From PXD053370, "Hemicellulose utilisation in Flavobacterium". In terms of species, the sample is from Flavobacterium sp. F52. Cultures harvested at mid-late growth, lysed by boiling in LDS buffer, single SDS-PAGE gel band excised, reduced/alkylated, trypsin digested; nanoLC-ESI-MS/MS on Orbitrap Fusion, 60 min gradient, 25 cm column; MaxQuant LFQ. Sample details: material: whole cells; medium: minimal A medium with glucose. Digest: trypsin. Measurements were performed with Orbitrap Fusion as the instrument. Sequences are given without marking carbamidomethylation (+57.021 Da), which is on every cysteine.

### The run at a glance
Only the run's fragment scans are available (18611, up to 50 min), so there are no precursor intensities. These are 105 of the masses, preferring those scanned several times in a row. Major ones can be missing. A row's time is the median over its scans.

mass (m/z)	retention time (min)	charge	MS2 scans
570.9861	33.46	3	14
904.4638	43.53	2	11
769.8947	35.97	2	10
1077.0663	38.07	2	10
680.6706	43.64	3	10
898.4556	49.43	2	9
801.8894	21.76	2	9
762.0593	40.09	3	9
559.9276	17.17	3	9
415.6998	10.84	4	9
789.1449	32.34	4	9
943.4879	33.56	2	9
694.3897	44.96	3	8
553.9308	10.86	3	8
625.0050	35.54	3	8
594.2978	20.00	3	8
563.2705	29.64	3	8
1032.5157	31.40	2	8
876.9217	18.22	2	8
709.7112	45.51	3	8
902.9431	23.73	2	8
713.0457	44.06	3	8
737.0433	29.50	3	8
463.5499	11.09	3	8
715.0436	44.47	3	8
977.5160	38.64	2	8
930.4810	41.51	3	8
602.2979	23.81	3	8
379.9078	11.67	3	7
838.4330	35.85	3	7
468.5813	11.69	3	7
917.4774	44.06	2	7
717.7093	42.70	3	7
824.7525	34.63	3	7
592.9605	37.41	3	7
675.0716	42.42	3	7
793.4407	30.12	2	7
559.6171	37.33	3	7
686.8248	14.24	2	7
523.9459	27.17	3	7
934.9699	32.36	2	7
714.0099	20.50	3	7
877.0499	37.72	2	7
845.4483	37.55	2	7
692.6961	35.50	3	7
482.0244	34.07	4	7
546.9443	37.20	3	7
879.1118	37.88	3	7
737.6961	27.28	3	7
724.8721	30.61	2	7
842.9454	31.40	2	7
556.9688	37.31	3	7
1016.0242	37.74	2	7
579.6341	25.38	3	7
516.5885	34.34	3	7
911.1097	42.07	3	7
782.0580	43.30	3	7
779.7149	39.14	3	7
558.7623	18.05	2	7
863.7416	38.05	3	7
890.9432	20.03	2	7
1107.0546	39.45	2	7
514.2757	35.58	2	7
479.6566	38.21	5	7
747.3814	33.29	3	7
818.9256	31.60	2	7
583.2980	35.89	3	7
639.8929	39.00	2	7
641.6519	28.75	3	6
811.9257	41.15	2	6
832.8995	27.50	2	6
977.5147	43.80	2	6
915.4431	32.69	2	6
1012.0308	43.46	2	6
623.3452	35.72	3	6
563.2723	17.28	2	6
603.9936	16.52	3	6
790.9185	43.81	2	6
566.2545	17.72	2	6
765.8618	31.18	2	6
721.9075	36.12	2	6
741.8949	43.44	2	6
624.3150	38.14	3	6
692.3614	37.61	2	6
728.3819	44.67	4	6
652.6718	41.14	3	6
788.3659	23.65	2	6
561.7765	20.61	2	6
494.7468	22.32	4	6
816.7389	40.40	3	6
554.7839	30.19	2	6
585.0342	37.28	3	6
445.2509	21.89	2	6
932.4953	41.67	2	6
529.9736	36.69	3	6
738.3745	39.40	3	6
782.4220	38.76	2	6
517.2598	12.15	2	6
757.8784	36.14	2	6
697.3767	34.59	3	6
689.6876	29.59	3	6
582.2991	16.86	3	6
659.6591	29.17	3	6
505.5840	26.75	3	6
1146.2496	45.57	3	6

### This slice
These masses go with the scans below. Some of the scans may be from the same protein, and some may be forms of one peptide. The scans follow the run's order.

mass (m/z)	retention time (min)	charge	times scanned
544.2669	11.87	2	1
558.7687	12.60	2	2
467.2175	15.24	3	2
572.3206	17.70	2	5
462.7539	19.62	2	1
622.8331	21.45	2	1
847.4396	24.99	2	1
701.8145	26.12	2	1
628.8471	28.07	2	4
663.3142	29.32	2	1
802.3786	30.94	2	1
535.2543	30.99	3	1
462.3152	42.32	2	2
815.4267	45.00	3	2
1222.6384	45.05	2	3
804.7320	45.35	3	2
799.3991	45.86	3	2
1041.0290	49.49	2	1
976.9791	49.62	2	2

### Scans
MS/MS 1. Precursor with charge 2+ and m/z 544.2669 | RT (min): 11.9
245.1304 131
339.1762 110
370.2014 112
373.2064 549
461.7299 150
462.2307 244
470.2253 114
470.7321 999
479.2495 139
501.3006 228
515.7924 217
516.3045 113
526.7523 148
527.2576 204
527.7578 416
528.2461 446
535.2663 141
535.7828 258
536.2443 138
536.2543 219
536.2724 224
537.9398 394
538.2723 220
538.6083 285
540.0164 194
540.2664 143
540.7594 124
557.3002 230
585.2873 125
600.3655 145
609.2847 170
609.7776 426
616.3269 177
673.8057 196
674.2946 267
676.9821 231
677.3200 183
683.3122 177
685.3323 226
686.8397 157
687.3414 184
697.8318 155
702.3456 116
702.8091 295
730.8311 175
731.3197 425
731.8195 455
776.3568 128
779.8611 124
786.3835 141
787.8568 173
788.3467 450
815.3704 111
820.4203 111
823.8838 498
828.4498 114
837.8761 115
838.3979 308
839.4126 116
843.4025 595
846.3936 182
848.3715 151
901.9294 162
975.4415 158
Top hit: FPGTTGNTHR
Probability: 99%
Lower-ranked matches: none close
Source protein: Bifunctional oligoribonuclease and PAP phosphatase NrnA (nrnA, A0AAC9CWR1, Flavobacterium anhuiense)
Fragment assignments: 470.7321 -> y9++ | 843.4025 -> y8 | 685.3323 -> y6 | 461.7299 -> y9-H2O++ | 535.2663 -> parent-H2O++ | 786.3835 -> y7 | 245.1304 -> b2 | 776.3568 -> b8

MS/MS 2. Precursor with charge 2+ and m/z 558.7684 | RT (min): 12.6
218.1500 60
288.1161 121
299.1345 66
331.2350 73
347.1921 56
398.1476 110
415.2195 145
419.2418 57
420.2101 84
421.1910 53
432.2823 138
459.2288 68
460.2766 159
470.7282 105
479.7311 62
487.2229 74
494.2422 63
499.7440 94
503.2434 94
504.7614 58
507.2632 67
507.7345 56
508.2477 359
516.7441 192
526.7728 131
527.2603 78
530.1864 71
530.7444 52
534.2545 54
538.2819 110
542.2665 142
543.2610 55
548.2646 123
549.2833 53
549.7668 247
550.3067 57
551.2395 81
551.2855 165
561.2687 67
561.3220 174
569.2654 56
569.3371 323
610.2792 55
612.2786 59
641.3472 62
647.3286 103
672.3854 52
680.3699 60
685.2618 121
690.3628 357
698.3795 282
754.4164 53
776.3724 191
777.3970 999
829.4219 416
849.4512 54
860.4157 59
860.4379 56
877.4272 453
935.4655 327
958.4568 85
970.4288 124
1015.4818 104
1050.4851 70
Top hit: TGEMEHTLAK
Probability: 99%
Lower-ranked matches: none close
Source protein: Bifunctional oligoribonuclease and PAP phosphatase NrnA (nrnA, A0AAC9CWR1, Flavobacterium anhuiense)
Fragment assignments: 829.4219 -> y7 | 508.2477 -> y9++ | 569.3371 -> y5 | 698.3795 -> y6 | 549.7668 -> parent-H2O++ | 415.2195 -> y7++ | 432.2823 -> y4 | 970.4288 -> b9 | 288.1161 -> b3 | 685.2618 -> b6 | 398.1476 -> internal MEH | 470.7282 -> y8-H2O++ | 1015.4818 -> y9 | 499.7440 -> y9-NH3++ | 958.4568 -> y8 | 331.2350 -> y3 | 530.1864 -> b5-H2O | 479.7311 -> y8++ | 218.1500 -> y2 | 680.3699 -> y6-H2O

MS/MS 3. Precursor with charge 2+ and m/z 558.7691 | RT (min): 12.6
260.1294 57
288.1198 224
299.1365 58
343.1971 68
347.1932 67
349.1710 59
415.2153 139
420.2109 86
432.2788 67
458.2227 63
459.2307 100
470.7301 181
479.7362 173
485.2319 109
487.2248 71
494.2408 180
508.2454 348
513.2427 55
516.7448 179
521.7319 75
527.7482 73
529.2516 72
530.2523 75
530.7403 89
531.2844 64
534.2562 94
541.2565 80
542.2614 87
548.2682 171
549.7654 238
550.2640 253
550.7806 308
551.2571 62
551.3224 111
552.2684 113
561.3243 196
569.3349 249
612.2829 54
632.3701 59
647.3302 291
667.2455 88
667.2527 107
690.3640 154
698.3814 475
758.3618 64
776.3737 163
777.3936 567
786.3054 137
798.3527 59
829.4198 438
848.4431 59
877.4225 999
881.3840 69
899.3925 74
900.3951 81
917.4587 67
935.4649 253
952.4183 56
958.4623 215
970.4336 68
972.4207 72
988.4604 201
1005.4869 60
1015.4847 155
The same precursor as scan 2 and at about the same time. Shared peaks include that scan's y5, y6, y7, y7++, y8, y8++, y9 and y9++.
Top hit: TGEMEHTLAK
Probability: 99%
Lower-ranked matches: none close
Source protein: Bifunctional oligoribonuclease and PAP phosphatase NrnA (nrnA, A0AAC9CWR1, Flavobacterium anhuiense)
Fragment assignments: 698.3814 -> y6 | 829.4198 -> y7 | 508.2454 -> y9++ | 550.2640 -> parent-H2O++ iso1 | 569.3349 -> y5 | 549.7654 -> parent-H2O++ | 288.1198 -> b3 | 958.4623 -> y8 | 470.7301 -> y8-H2O++ | 479.7362 -> y8++ | 1015.4847 -> y9 | 415.2153 -> y7++ | 786.3054 -> b7 | 551.3224 -> y5-H2O | 667.2527 -> b6-H2O | 900.3951 -> b8 iso1 | 899.3925 -> b8 | 881.3840 -> b8-H2O | 970.4336 -> b9 | 432.2788 -> y4 | 952.4183 -> b9-H2O

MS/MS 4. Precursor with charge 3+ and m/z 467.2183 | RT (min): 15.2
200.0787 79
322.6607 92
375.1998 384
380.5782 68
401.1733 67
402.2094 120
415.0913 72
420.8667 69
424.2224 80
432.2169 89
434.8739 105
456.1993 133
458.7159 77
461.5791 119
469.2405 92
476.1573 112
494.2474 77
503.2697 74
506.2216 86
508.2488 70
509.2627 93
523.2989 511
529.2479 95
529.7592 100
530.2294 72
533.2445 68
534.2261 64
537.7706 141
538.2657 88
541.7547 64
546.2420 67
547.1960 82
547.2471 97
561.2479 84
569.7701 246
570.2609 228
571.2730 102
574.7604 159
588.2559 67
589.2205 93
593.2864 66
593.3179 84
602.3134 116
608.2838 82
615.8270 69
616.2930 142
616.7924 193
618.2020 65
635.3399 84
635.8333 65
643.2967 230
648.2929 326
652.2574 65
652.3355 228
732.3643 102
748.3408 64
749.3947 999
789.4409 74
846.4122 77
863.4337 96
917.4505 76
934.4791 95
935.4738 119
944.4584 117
Top hit: NFGM[Oxidation]ANPEGYRK
Probability: 99%
Lower-ranked matches: none close
Source protein: Acetyl-coenzyme A carboxylase carboxyl transferase subunit alpha (accA, A0ABY0M121, Flavobacterium anhuiense)
Fragment assignments: 749.3947 -> y6 | 523.2989 -> y4 | 375.1998 -> y6++ | 569.7701 -> y10++ | 643.2967 -> y11++ | 652.3355 -> y5 | 537.7706 -> y10-CH4SO++ | 732.3643 -> y6-NH3 | 863.4337 -> y7 | 934.4791 -> y8 | 432.2169 -> y7++ | 561.2479 -> y10-NH3++ | 846.4122 -> y7-NH3 | 917.4505 -> y8-NH3

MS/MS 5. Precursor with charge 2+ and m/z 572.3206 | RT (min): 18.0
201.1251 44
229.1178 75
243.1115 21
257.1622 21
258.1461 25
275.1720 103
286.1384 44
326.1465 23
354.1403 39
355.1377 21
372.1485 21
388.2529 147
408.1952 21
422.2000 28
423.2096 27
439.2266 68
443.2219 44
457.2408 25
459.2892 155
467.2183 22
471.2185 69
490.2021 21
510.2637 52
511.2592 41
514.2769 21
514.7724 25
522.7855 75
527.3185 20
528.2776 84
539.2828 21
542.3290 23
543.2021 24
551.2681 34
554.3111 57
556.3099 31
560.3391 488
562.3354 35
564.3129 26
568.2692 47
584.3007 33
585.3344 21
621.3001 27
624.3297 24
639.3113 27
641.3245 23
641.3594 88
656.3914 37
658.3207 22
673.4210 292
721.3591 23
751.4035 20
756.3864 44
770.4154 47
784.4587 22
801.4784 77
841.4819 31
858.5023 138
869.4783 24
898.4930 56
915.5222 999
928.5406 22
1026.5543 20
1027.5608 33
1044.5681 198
Top hit: VEGGQITAIQK
Probability: 99%
Lower-ranked matches: none close
Source protein: DUF4374 domain-containing protein (SAMN02927916_4175, A0ABY0M261, Flavobacterium anhuiense)
Fragment assignments: 915.5222 -> y9 | 560.3391 -> y5 | 673.4210 -> y6 | 1044.5681 -> y10 | 459.2892 -> y4 | 388.2529 -> y3 | 858.5023 -> y8 | 275.1720 -> y2 | 801.4784 -> y7 | 229.1178 -> b2 | 522.7855 -> y10++ | 471.2185 -> b5 | 898.4930 -> y9-NH3 | 286.1384 -> b3 | 443.2219 -> a5 | 201.1251 -> a2 | 756.3864 -> b8 | 656.3914 -> y6-NH3 | 584.3007 -> b6 | 556.3099 -> a6 | 841.4819 -> y8-NH3 | 258.1461 -> a3 | 869.4783 -> b9 | 542.3290 -> y5-H2O | 784.4587 -> y7-NH3 | 257.1622 -> y2-H2O | 514.2769 -> y10-NH3++ | 372.1485 -> internal EGGQ | 1026.5543 -> y10-H2O

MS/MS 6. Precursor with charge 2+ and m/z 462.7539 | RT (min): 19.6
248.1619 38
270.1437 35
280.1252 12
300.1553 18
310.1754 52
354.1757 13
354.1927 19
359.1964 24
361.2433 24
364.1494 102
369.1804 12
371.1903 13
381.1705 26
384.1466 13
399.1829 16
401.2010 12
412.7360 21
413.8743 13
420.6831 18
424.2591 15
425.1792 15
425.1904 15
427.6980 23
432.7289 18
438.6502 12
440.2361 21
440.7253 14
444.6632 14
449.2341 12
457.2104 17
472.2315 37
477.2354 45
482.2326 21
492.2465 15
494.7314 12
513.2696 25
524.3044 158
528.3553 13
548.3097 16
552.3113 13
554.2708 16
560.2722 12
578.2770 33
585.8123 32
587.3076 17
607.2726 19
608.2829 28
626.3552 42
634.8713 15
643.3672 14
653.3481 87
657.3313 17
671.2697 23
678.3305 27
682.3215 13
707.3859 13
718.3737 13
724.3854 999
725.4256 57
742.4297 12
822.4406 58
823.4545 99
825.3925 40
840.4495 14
Top hit: TVAEYITK
Probability: 99%
Lower-ranked matches: none close
Source protein: Acetyl-coenzyme A carboxylase carboxyl transferase subunit alpha (accA, A0ABY0M121, Flavobacterium anhuiense)
Fragment assignments: 724.3854 -> y6 | 524.3044 -> y4 | 364.1494 -> internal AEY | 823.4545 -> y7 | 653.3481 -> y5 | 477.2354 -> internal AEYI | 248.1619 -> y2 | 361.2433 -> y3 | 300.1553 -> internal VAE | 401.2010 -> b4

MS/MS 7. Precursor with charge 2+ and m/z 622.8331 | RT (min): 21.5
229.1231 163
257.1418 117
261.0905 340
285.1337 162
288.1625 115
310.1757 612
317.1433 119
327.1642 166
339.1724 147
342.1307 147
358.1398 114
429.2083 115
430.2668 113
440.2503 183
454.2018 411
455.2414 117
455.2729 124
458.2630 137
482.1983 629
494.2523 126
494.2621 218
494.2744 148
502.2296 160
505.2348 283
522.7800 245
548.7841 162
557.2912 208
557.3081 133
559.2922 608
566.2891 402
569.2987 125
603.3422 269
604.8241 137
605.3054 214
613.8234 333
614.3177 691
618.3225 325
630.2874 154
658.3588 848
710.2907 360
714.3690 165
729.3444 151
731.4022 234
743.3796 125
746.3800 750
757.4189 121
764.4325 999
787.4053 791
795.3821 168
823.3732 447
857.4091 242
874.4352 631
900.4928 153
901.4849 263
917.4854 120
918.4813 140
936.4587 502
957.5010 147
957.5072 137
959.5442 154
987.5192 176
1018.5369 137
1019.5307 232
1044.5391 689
Top hit: TVSGLEVGNNVR
Probability: 99%
Lower-ranked matches: none close
Source protein: Organic solvent ABC transporter substrate-binding protein (NU08_2825, A0A444VX95, Flavobacterium anhuiense)
Fragment assignments: 658.3588 -> y6 | 787.4053 -> y7 | 614.3177 -> parent-NH3++ | 1044.5391 -> y10 | 559.2922 -> y5 | 613.8234 -> parent-H2O++ | 522.7800 -> y10++ | 440.2503 -> b5-H2O | 327.1642 -> b4-H2O | 900.4928 -> y8 | 458.2630 -> b5 | 957.5072 -> y9 | 569.2987 -> b6-H2O | 743.3796 -> b8 | 430.2668 -> a5

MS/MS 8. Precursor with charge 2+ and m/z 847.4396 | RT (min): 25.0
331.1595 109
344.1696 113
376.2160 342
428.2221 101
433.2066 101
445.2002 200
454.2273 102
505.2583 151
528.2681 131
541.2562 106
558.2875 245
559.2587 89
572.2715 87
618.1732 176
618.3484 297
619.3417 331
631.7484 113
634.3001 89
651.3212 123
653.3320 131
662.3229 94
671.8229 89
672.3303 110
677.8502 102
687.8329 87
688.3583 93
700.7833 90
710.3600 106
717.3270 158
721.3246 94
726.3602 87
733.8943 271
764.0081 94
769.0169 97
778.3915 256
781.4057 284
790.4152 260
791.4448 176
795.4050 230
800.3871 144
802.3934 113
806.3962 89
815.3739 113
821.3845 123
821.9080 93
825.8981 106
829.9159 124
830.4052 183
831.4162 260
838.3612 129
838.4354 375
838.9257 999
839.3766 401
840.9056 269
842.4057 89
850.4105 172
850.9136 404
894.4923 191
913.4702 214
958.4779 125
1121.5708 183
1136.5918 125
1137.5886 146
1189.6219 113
Top hit: NKSDINQLYLETQK
Probability: 99%
Lower-ranked matches: none close
Source protein: Uncharacterized protein (BB050_01936, A0AAC9CZZ7, Flavobacterium anhuiense)
Fragment assignments: 838.9257 -> parent-NH3++ | 838.4354 -> parent-H2O++ | 376.2160 -> y3 | 618.3484 -> y5 | 781.4057 -> y6 | 790.4152 -> y13++ | 558.2875 -> b5 | 913.4702 -> b8 | 445.2002 -> b4 | 894.4923 -> y7 | 505.2583 -> y4 | 1137.5886 -> y9 iso1 | 800.3871 -> b7 | 1136.5918 -> y9 | 651.3212 -> b11-NH3++ | 1189.6219 -> b10 | 672.3303 -> b6 | 331.1595 -> internal KSD | 541.2562 -> b5-NH3 | 710.3600 -> b12++ | 726.3602 -> y12++

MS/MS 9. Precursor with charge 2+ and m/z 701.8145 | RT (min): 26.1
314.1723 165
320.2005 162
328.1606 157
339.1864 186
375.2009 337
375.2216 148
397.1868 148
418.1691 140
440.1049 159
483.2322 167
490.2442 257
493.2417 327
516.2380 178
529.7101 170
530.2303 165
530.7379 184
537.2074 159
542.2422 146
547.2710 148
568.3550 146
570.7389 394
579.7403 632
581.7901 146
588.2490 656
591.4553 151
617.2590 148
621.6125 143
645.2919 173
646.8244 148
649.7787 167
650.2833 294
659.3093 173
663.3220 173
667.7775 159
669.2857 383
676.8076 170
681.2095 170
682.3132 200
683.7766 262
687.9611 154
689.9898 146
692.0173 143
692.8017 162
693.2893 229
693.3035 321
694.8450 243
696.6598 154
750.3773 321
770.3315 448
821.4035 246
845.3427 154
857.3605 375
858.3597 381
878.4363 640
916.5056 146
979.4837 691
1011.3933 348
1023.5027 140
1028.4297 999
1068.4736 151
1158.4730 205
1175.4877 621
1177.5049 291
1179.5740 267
Top hit: NLFGNSTEDYSR
Probability: 90%
Lower-ranked matches: none close
Source protein: Uncharacterized protein (BB050_01936, A0AAC9CZZ7, Flavobacterium anhuiense)
Fragment assignments: 1028.4297 -> y9 | 588.2490 -> y10++ | 579.7403 -> y10-NH3++ | 1175.4877 -> y10 | 770.3315 -> y6 | 669.2857 -> y5 | 858.3597 -> y7 iso1 | 857.3605 -> y7 | 1011.3933 -> y9-NH3 | 375.2009 -> b3 | 693.3035 -> parent-NH3++ | 1158.4730 -> y10-NH3 | 692.8017 -> parent-H2O++

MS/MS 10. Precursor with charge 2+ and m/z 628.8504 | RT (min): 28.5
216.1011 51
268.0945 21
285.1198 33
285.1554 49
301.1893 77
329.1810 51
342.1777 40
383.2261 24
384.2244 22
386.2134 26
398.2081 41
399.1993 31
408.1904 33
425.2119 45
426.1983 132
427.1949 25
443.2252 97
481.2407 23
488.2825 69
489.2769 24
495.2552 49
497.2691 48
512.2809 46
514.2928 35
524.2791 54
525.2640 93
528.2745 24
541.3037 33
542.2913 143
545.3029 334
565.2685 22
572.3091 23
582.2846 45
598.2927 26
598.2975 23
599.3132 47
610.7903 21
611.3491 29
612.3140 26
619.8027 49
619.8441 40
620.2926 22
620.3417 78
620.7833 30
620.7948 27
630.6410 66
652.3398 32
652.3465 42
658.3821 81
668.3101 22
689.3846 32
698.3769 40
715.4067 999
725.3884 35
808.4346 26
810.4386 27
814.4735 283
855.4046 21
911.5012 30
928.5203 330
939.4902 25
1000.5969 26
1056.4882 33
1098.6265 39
Top hit: SAGLNVGLGGNIGK
Probability: 99%
Lower-ranked matches: none close
Fragment assignments: 715.4067 -> y8 | 545.3029 -> y6 | 928.5203 -> y10 | 814.4735 -> y9 | 542.2913 -> b6 | 426.1983 -> b5-NH3 | 443.2252 -> b5 | 525.2640 -> b6-NH3 | 658.3821 -> y7 | 620.3417 -> parent-NH3++ | 488.2825 -> y5 | 524.2791 -> b6-H2O | 216.1011 -> b3 | 329.1810 -> b4 | 285.1554 -> internal GLN | 599.3132 -> b7 | 582.2846 -> b7-NH3 | 425.2119 -> b5-H2O | 342.1777 -> internal LGGN | 619.8441 -> parent-H2O++ | 698.3769 -> y8-NH3 | 1098.6265 -> y12 | 541.3037 -> y12-NH3++ | 911.5012 -> y10-NH3 | 808.4346 -> b10-H2O | 528.2745 -> y6-NH3 | 384.2244 -> internal GLNV

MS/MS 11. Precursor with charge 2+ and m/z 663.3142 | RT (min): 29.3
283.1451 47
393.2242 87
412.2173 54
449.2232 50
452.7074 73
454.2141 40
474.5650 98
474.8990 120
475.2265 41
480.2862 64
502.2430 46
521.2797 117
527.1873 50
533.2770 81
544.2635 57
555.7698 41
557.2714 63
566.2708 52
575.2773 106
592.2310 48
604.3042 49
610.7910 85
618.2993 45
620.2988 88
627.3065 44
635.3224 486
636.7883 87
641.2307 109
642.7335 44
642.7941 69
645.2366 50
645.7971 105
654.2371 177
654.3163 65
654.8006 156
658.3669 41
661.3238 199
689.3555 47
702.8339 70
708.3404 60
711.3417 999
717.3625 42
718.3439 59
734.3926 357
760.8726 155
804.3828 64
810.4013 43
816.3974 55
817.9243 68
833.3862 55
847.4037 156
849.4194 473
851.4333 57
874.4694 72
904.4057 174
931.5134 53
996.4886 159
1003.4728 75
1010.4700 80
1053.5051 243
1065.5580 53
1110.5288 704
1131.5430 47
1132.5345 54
Top hit: SQGGFDVNQFAR
Probability: 99%
Lower-ranked matches: none close
Source protein: Bifunctional oligoribonuclease and PAP phosphatase NrnA (nrnA, A0AAC9CWR1, Flavobacterium anhuiense)
Fragment assignments: 1110.5288 -> y10 | 635.3224 -> y5 | 849.4194 -> y7 | 734.3926 -> y6 | 1053.5051 -> y9 | 996.4886 -> y8 | 654.8006 -> parent-NH3++ | 521.2797 -> y4 | 393.2242 -> y3 | 610.7910 -> y11-H2O++ | 654.3163 -> parent-H2O++ | 592.2310 -> b6 | 618.2993 -> y5-NH3 | 717.3625 -> y6-NH3 | 555.7698 -> y10++
Likely interfering peptide: IEKDTMGEVQVPADKYWGAQTER, charge 4, m/z 663.57; its peaks: 604.3042 -> y5 | 661.3238 -> y6 | 718.3439 -> b6 | 847.4037 -> y7 | 904.4057 -> b8 | 1003.4728 -> b9 | 1010.4700 -> y8

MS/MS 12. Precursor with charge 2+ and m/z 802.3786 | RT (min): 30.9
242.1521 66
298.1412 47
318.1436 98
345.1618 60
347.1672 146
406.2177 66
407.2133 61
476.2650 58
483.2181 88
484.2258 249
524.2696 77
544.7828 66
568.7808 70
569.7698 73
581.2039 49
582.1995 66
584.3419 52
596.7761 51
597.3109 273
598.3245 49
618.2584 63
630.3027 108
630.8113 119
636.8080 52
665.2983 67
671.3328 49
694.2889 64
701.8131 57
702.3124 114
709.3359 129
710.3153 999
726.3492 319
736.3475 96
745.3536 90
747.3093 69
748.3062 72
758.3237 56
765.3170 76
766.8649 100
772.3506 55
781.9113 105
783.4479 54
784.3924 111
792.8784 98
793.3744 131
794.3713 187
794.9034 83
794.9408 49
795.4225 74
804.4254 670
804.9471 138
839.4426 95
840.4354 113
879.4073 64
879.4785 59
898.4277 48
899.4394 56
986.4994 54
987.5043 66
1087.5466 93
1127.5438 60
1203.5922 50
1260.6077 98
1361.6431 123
Top hit: AICGDTFLELHGDR
Probability: 99%
Lower-ranked matches: none close
Source protein: Acetyl-coenzyme A carboxylase carboxyl transferase subunit alpha (accA, A0ABY0M121, Flavobacterium anhuiense)
Fragment assignments: 710.3153 -> y12++ | 726.3492 -> y6 | 597.3109 -> y5 | 484.2258 -> y4 | 347.1672 -> y3 | 793.3744 -> parent-H2O++ | 709.3359 -> y6-NH3 | 630.3027 -> y11++ | 766.8649 -> y13++ | 839.4426 -> y7 | 1087.5466 -> y9 | 765.3170 -> b7 | 747.3093 -> b7-H2O | 987.5043 -> y8 iso1 | 618.2584 -> b6 | 345.1618 -> b3 | 701.8131 -> y12-NH3++ | 986.4994 -> y8

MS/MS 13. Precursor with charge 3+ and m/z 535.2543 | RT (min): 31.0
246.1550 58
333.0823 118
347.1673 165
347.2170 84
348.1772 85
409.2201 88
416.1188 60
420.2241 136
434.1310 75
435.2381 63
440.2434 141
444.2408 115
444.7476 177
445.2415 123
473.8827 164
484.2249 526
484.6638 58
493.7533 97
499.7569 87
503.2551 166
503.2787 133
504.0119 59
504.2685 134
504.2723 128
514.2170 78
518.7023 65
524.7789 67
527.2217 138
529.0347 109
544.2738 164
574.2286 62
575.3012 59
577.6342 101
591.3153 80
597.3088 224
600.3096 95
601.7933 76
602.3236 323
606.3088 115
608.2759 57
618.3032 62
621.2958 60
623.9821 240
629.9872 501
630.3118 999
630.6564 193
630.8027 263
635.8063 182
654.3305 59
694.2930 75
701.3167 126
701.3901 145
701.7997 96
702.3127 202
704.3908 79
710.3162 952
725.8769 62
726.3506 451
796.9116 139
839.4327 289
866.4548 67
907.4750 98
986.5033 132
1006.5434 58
Same neutral mass as scan 12, at another charge and at about the same time. Shared peaks include that scan's y3, y4, y5, y6, y7, y8, y11++ and y12++.
Top hit: AICGDTFLELHGDR
Probability: 99%
Lower-ranked matches: none close
Source protein: Acetyl-coenzyme A carboxylase carboxyl transferase subunit alpha (accA, A0ABY0M121, Flavobacterium anhuiense)
Fragment assignments: 630.3118 -> y11++ | 710.3162 -> y12++ | 484.2249 -> y4 | 726.3506 -> y6 | 839.4327 -> y7 | 597.3088 -> y5 | 347.1673 -> y3 | 473.8827 -> y12+++ | 544.2738 -> y9++ | 420.2241 -> y7++ | 986.5033 -> y8 | 701.3167 -> y12-H2O++ | 493.7533 -> y8++ | 701.7997 -> y12-NH3++ | 601.7933 -> y10++ | 434.1310 -> internal CGDT | 621.2958 -> y11-H2O++

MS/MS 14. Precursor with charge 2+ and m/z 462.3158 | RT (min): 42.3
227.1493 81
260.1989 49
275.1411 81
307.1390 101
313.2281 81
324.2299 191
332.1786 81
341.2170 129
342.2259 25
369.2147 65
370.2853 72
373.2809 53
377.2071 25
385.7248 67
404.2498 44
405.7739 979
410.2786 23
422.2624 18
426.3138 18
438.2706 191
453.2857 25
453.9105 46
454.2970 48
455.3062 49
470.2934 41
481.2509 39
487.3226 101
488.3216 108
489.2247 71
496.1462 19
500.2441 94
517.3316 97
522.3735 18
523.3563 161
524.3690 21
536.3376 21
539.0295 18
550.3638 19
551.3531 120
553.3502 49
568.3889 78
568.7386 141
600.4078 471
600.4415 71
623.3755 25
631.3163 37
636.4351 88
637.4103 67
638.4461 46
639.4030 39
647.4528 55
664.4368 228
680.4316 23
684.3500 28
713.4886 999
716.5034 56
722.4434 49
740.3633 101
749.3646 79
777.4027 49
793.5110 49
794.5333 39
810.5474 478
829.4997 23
Top hit: IPLLNLLK
Probability: 99%
Lower-ranked matches: none close
Source protein: CarboxypepD_reg-like domain-containing protein (SAMN02927916_3817, A0ABY0M401, Flavobacterium anhuiense)
Fragment assignments: 713.4886 -> y6 | 405.7739 -> y7++ | 810.5474 -> y7 | 600.4078 -> y5 | 664.4368 -> b6 | 324.2299 -> b3 | 438.2706 -> internal PLLN | 523.3563 -> a5 | 341.2170 -> internal LLN | 551.3531 -> b5 | 487.3226 -> y4 | 373.2809 -> y3 | 260.1989 -> y2 | 793.5110 -> y7-NH3 | 470.2934 -> y4-NH3

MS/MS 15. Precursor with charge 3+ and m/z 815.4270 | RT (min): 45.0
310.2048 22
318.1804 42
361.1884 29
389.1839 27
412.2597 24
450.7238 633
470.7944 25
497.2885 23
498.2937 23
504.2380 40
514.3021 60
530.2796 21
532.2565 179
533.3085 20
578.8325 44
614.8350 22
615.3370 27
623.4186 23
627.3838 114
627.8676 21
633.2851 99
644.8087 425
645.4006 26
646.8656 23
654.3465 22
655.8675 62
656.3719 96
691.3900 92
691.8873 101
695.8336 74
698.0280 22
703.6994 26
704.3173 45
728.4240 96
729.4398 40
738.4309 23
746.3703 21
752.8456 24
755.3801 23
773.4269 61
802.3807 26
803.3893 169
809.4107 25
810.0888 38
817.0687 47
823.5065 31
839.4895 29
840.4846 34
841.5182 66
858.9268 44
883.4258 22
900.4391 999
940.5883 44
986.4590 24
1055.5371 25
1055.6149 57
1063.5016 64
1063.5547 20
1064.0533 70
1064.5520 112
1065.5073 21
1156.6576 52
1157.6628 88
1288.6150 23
Top hit: FGIPVLTLVDTPGAYPGLEAEER
Probability: 99%
Lower-ranked matches: none close
Source protein: Acetyl-coenzyme A carboxylase carboxyl transferase subunit alpha (accA, A0ABY0M121, Flavobacterium anhuiense)
Fragment assignments: 900.4391 -> y8 | 450.7238 -> y8++ | 644.8087 -> y12++ | 532.2565 -> y9++ | 803.3893 -> y7 | 627.3838 -> b6 | 1064.5520 -> y20++ iso1 | 633.2851 -> y5 | 728.4240 -> b7 | 1064.0533 -> y20++ | 841.5182 -> b8 | 1063.5016 -> y9 | 514.3021 -> b5 | 1055.6149 -> b10 | 1156.6576 -> b11 | 858.9268 -> y16++ | 940.5883 -> b9 | 318.1804 -> b3 | 504.2380 -> y4 | 823.5065 -> b8-H2O | 389.1839 -> internal PGAY | 802.3807 -> y15++ | 1055.5371 -> y20-NH3++ | 752.8456 -> y14++ | 1288.6150 -> y12 | 883.4258 -> y8-NH3 | 746.3703 -> y6

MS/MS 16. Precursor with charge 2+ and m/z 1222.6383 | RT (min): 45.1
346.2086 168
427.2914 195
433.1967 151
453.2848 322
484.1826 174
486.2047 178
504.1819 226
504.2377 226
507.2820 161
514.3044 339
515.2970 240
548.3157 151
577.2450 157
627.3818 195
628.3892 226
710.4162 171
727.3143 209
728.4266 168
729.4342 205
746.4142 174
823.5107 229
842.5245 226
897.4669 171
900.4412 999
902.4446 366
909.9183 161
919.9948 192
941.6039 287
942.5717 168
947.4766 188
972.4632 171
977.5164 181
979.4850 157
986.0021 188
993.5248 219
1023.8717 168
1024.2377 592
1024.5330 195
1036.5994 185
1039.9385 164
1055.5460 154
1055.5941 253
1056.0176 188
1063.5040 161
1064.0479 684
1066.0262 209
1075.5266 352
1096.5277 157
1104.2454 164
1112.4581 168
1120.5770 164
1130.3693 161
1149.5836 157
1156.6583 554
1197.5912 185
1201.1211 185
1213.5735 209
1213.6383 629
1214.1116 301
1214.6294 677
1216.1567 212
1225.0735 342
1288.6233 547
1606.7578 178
Same neutral mass as scan 15, at another charge and at about the same time. The peaks in common include scan 15's b7, b10, b11, y4, y8, y9, y12 and y20++.
Top hit: FGIPVLTLVDTPGAYPGLEAEER
Probability: 99%
Lower-ranked matches: none close
Source protein: Acetyl-coenzyme A carboxylase carboxyl transferase subunit alpha (accA, A0ABY0M121, Flavobacterium anhuiense)
Fragment assignments: 900.4412 -> y8 | 1064.0479 -> y20++ | 1213.6383 -> parent-H2O++ | 1156.6583 -> b11 | 1288.6233 -> y12 | 514.3044 -> b5 | 1214.1116 -> parent-NH3++ | 1055.5941 -> b10 | 823.5107 -> b8-H2O | 504.2377 -> y4 | 427.2914 -> internal VLTL | 627.3818 -> b6 | 710.4162 -> b7-H2O | 728.4266 -> b7 | 1120.5770 -> y21++ | 1063.5040 -> y9 | 1055.5460 -> y20-NH3++ | 433.1967 -> y3

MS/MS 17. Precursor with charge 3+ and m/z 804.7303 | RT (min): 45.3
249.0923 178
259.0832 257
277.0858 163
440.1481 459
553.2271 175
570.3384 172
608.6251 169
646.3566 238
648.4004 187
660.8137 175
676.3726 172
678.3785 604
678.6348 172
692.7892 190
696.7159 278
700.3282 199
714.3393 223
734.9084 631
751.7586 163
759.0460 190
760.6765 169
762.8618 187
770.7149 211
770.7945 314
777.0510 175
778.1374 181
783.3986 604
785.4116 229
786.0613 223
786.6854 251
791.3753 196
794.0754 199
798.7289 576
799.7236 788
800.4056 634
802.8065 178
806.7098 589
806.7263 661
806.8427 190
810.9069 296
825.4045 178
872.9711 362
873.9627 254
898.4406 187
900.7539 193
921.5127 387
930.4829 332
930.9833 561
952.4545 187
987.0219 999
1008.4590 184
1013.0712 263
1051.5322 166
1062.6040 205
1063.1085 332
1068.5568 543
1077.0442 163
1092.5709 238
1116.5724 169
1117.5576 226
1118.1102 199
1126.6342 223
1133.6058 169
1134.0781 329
Top hit: M[Oxidation]EYLDFELPIKELEEQLEK
Probability: 85%
Lower-ranked matches: M[Oxidation]EYLDFELPIKELEEQIEK (5%)
Mass alone cannot separate the I and L versions.
Source protein: Acetyl-coenzyme A carboxylase carboxyl transferase subunit alpha (accA, A0ABY0M121, Flavobacterium anhuiense)
Fragment assignments, taking the likeliest candidate: 987.0219 -> y16++ | 734.9084 -> y12++ | 678.3785 -> y11++ | 783.3986 -> parent-CH4SO+++ | 798.7289 -> parent-H2O+++ | 930.9833 -> y15++ iso1 | 1068.5568 -> y17++ | 440.1481 -> b3 | 872.9711 -> y14++ | 930.4829 -> y15++ | 810.9069 -> b13-NH3++ | 762.8618 -> b12++ | 249.0923 -> a2 | 553.2271 -> b4 | 277.0858 -> b2

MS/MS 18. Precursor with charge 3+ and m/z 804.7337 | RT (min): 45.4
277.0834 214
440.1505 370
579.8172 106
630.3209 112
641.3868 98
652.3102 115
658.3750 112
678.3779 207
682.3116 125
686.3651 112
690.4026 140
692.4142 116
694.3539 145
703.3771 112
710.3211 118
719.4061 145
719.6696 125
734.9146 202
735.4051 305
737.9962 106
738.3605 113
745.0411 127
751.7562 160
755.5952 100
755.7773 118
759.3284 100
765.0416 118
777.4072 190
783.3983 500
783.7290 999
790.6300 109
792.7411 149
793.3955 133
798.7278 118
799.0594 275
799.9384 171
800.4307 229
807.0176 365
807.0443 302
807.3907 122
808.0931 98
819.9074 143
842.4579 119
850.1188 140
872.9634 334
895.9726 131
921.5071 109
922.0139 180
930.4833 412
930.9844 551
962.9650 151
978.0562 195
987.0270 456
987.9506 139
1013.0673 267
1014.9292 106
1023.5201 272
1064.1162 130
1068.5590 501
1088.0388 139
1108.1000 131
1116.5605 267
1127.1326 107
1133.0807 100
Same precursor as scan 17 and at about the same time. The peaks in common include scan 17's b2, b3, y11++, y12++, y14++, y15++, y16++ and y17++.
Top hit: M[Oxidation]EYLDFELPIKELEEQLEK
Probability: 85%
Lower-ranked matches: M[Oxidation]EYLDFELPIKELEEQIEK (5%)
Mass alone cannot separate the I and L versions.
Source protein: Acetyl-coenzyme A carboxylase carboxyl transferase subunit alpha (accA, A0ABY0M121, Flavobacterium anhuiense)
Fragment assignments, taking the likeliest candidate: 783.7290 -> parent-CH4SO+++ iso1 | 930.9844 -> y15++ iso1 | 1068.5590 -> y17++ | 783.3983 -> parent-CH4SO+++ | 987.0270 -> y16++ | 930.4833 -> y15++ | 440.1505 -> b3 | 872.9634 -> y14++ | 799.0594 -> parent-NH3+++ | 277.0834 -> b2 | 678.3779 -> y11++ | 734.9146 -> y12++ | 798.7278 -> parent-H2O+++ | 1133.0807 -> y18++

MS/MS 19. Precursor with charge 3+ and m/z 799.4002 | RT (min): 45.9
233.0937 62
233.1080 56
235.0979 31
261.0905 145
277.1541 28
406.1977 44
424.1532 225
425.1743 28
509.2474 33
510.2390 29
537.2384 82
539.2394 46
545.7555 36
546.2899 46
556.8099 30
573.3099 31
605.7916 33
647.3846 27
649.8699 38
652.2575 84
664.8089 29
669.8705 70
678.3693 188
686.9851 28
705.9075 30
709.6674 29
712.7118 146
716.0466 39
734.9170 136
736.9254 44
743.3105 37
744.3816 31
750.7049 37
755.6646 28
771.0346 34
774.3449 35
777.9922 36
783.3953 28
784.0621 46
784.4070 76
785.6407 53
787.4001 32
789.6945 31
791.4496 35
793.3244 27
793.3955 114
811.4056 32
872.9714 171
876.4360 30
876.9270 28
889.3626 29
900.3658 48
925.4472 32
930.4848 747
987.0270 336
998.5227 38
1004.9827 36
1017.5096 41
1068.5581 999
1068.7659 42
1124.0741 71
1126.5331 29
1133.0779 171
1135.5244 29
Against scan 17, the neutral mass is about 15.99 Da lighter. Shared peaks include scan 17's y11++, y12++, y14++, y15++, y16++ and y17++. Moved by the same mass: scan 17's b2 to 261.0905, b3 to 424.1532, b4 to 537.2384.
Top hit: MEYLDFELPIKELEEQLEK
Probability: 90%
Lower-ranked matches: MEYLDFELPIKELEEQIEK (5%)
Mass alone cannot separate the I and L versions.
Source protein: Acetyl-coenzyme A carboxylase carboxyl transferase subunit alpha (accA, A0ABY0M121, Flavobacterium anhuiense)
Fragment assignments, taking the likeliest candidate: 1068.5581 -> y17++ | 930.4848 -> y15++ | 987.0270 -> y16++ | 424.1532 -> b3 | 678.3693 -> y11++ | 872.9714 -> y14++ | 1133.0779 -> y18++ | 712.7118 -> y17+++ | 261.0905 -> b2 | 734.9170 -> y12++ | 793.3955 -> parent-H2O+++ | 537.2384 -> b4 | 1124.0741 -> y18-H2O++ | 233.0937 -> a2 | 406.1977 -> internal EYL | 1017.5096 -> y8 | 811.4056 -> b13++ | 573.3099 -> y9++ | 277.1541 -> internal YL

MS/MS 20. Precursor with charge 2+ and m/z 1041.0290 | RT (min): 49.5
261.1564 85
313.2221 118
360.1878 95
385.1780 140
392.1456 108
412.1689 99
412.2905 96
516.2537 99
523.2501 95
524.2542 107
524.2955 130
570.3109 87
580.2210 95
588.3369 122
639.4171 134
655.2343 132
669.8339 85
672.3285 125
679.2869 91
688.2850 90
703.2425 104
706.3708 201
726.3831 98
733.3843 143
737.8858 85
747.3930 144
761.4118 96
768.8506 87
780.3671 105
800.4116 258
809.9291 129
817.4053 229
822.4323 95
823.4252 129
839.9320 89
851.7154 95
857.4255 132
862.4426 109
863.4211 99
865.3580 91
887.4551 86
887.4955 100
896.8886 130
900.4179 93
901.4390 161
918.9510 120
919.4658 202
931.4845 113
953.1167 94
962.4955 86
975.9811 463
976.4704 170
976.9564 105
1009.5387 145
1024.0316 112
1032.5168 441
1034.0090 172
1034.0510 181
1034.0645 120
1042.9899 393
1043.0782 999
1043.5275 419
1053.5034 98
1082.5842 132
Top hit: KAIVQVQEGETIDFYNNI
Probability: 90%
Lower-ranked matches: none close
Source protein: Large ribosomal subunit protein uL23 (rplW, A0A1G5J825, Flavobacterium anhuiense)
Fragment assignments: 1032.5168 -> parent-NH3++ | 706.3708 -> b13++ | 639.4171 -> b6 | 1082.5842 -> b10 | 313.2221 -> b3 | 412.2905 -> b4 | 360.1878 -> y3 | 523.2501 -> y4

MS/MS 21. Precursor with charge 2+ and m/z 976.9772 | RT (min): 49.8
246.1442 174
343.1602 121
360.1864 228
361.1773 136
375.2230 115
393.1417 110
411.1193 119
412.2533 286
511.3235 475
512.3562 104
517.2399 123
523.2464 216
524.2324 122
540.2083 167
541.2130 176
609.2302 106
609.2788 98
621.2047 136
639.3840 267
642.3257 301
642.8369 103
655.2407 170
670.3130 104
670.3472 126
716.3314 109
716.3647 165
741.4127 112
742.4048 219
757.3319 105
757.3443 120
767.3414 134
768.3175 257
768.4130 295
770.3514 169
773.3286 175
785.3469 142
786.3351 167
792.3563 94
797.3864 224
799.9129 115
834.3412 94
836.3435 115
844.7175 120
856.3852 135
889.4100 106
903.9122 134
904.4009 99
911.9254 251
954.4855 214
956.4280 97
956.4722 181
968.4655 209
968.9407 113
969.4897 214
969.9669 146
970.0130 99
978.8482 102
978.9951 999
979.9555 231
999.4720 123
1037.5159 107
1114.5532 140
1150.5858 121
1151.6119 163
Against scan 20, this peptide measures about 128.10 Da lighter. Shared peaks include that scan's y3 and y4. Moved by the same mass: scan 20's b6 to 511.3235 (b5 here), b10 to 954.4855 (b9 here).
Top hit: AIVQVQEGETIDFYNNI
Probability: 99%
Lower-ranked matches: none close
Source protein: Large ribosomal subunit protein uL23 (rplW, A0A1G5J825, Flavobacterium anhuiense)
Fragment assignments: 511.3235 -> b5 | 768.4130 -> b7 | 412.2533 -> b4 | 639.3840 -> b6 | 768.3175 -> y6-NH3 | 360.1864 -> y3 | 523.2464 -> y4 | 954.4855 -> b9 | 968.4655 -> parent-NH3++ | 246.1442 -> y2 | 540.2083 -> internal DFYN | 1151.6119 -> b11-NH3 | 785.3469 -> y6 | 767.3414 -> y6-H2O | 999.4720 -> y8 | 343.1602 -> y3-NH3 | 1037.5159 -> b10-H2O | 670.3130 -> y5

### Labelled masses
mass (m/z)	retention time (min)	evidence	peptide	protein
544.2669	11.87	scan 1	FPGTTGNTHR	nrnA
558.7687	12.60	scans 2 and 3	TGEMEHTLAK	nrnA
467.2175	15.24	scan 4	NFGM[Oxidation]ANPEGYRK	accA
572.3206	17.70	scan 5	VEGGQITAIQK	DUF4374 domain-containing protein (A0ABY0M261)
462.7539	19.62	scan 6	TVAEYITK	accA
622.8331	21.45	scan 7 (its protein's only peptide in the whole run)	TVSGLEVGNNVR	Organic solvent ABC transporter substrate-binding protein (A0A444VX95) (rests on one peptide)
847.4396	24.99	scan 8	NKSDINQLYLETQK	Uncharacterized protein (A0AAC9CZZ7)
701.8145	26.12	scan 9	NLFGNSTEDYSR	Uncharacterized protein (A0AAC9CZZ7)
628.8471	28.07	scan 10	SAGLNVGLGGNIGK	-
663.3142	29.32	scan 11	SQGGFDVNQFAR	nrnA
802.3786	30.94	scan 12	AICGDTFLELHGDR	accA
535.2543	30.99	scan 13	AICGDTFLELHGDR	accA
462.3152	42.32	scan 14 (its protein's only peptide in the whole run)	IPLLNLLK	CarboxypepD_reg-like domain-containing protein (A0ABY0M401) (rests on one peptide)
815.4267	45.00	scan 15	FGIPVLTLVDTPGAYPGLEAEER	accA
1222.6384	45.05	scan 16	FGIPVLTLVDTPGAYPGLEAEER	accA
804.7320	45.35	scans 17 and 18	M[Oxidation]EYLDFELPIKELEEQLEK	accA
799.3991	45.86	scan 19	MEYLDFELPIKELEEQLEK	accA
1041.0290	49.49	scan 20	KAIVQVQEGETIDFYNNI	rplW
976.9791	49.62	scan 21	AIVQVQEGETIDFYNNI	rplW

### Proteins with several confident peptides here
- Scans 1, 2, 3 and 11: 3 peptides of Bifunctional oligoribonuclease and PAP phosphatase NrnA (nrnA, A0AAC9CWR1, Flavobacterium anhuiense). These scans cover residues 101-110, 178-187 and 287-298 of its 334 residues.
- Scans 4, 6, 12, 13, 15, 16, 17, 18 and 19: 5 peptides of Acetyl-coenzyme A carboxylase carboxyl transferase subunit alpha (accA, A0ABY0M121, Flavobacterium anhuiense). These scans cover residues 1-19, 76-89, 127-138, 149-171 and 281-288 of its 317 residues.
- Scans 8 and 9: 2 peptides of Uncharacterized protein (BB050_01936, A0AAC9CZZ7, Flavobacterium anhuiense). These scans cover residues 21-34 and 281-292 of its 340 residues.
- Scans 20 and 21: 2 peptides of Large ribosomal subunit protein uL23 (rplW, A0A1G5J825, Flavobacterium anhuiense). These scans cover residues 79-96 of its 96 residues.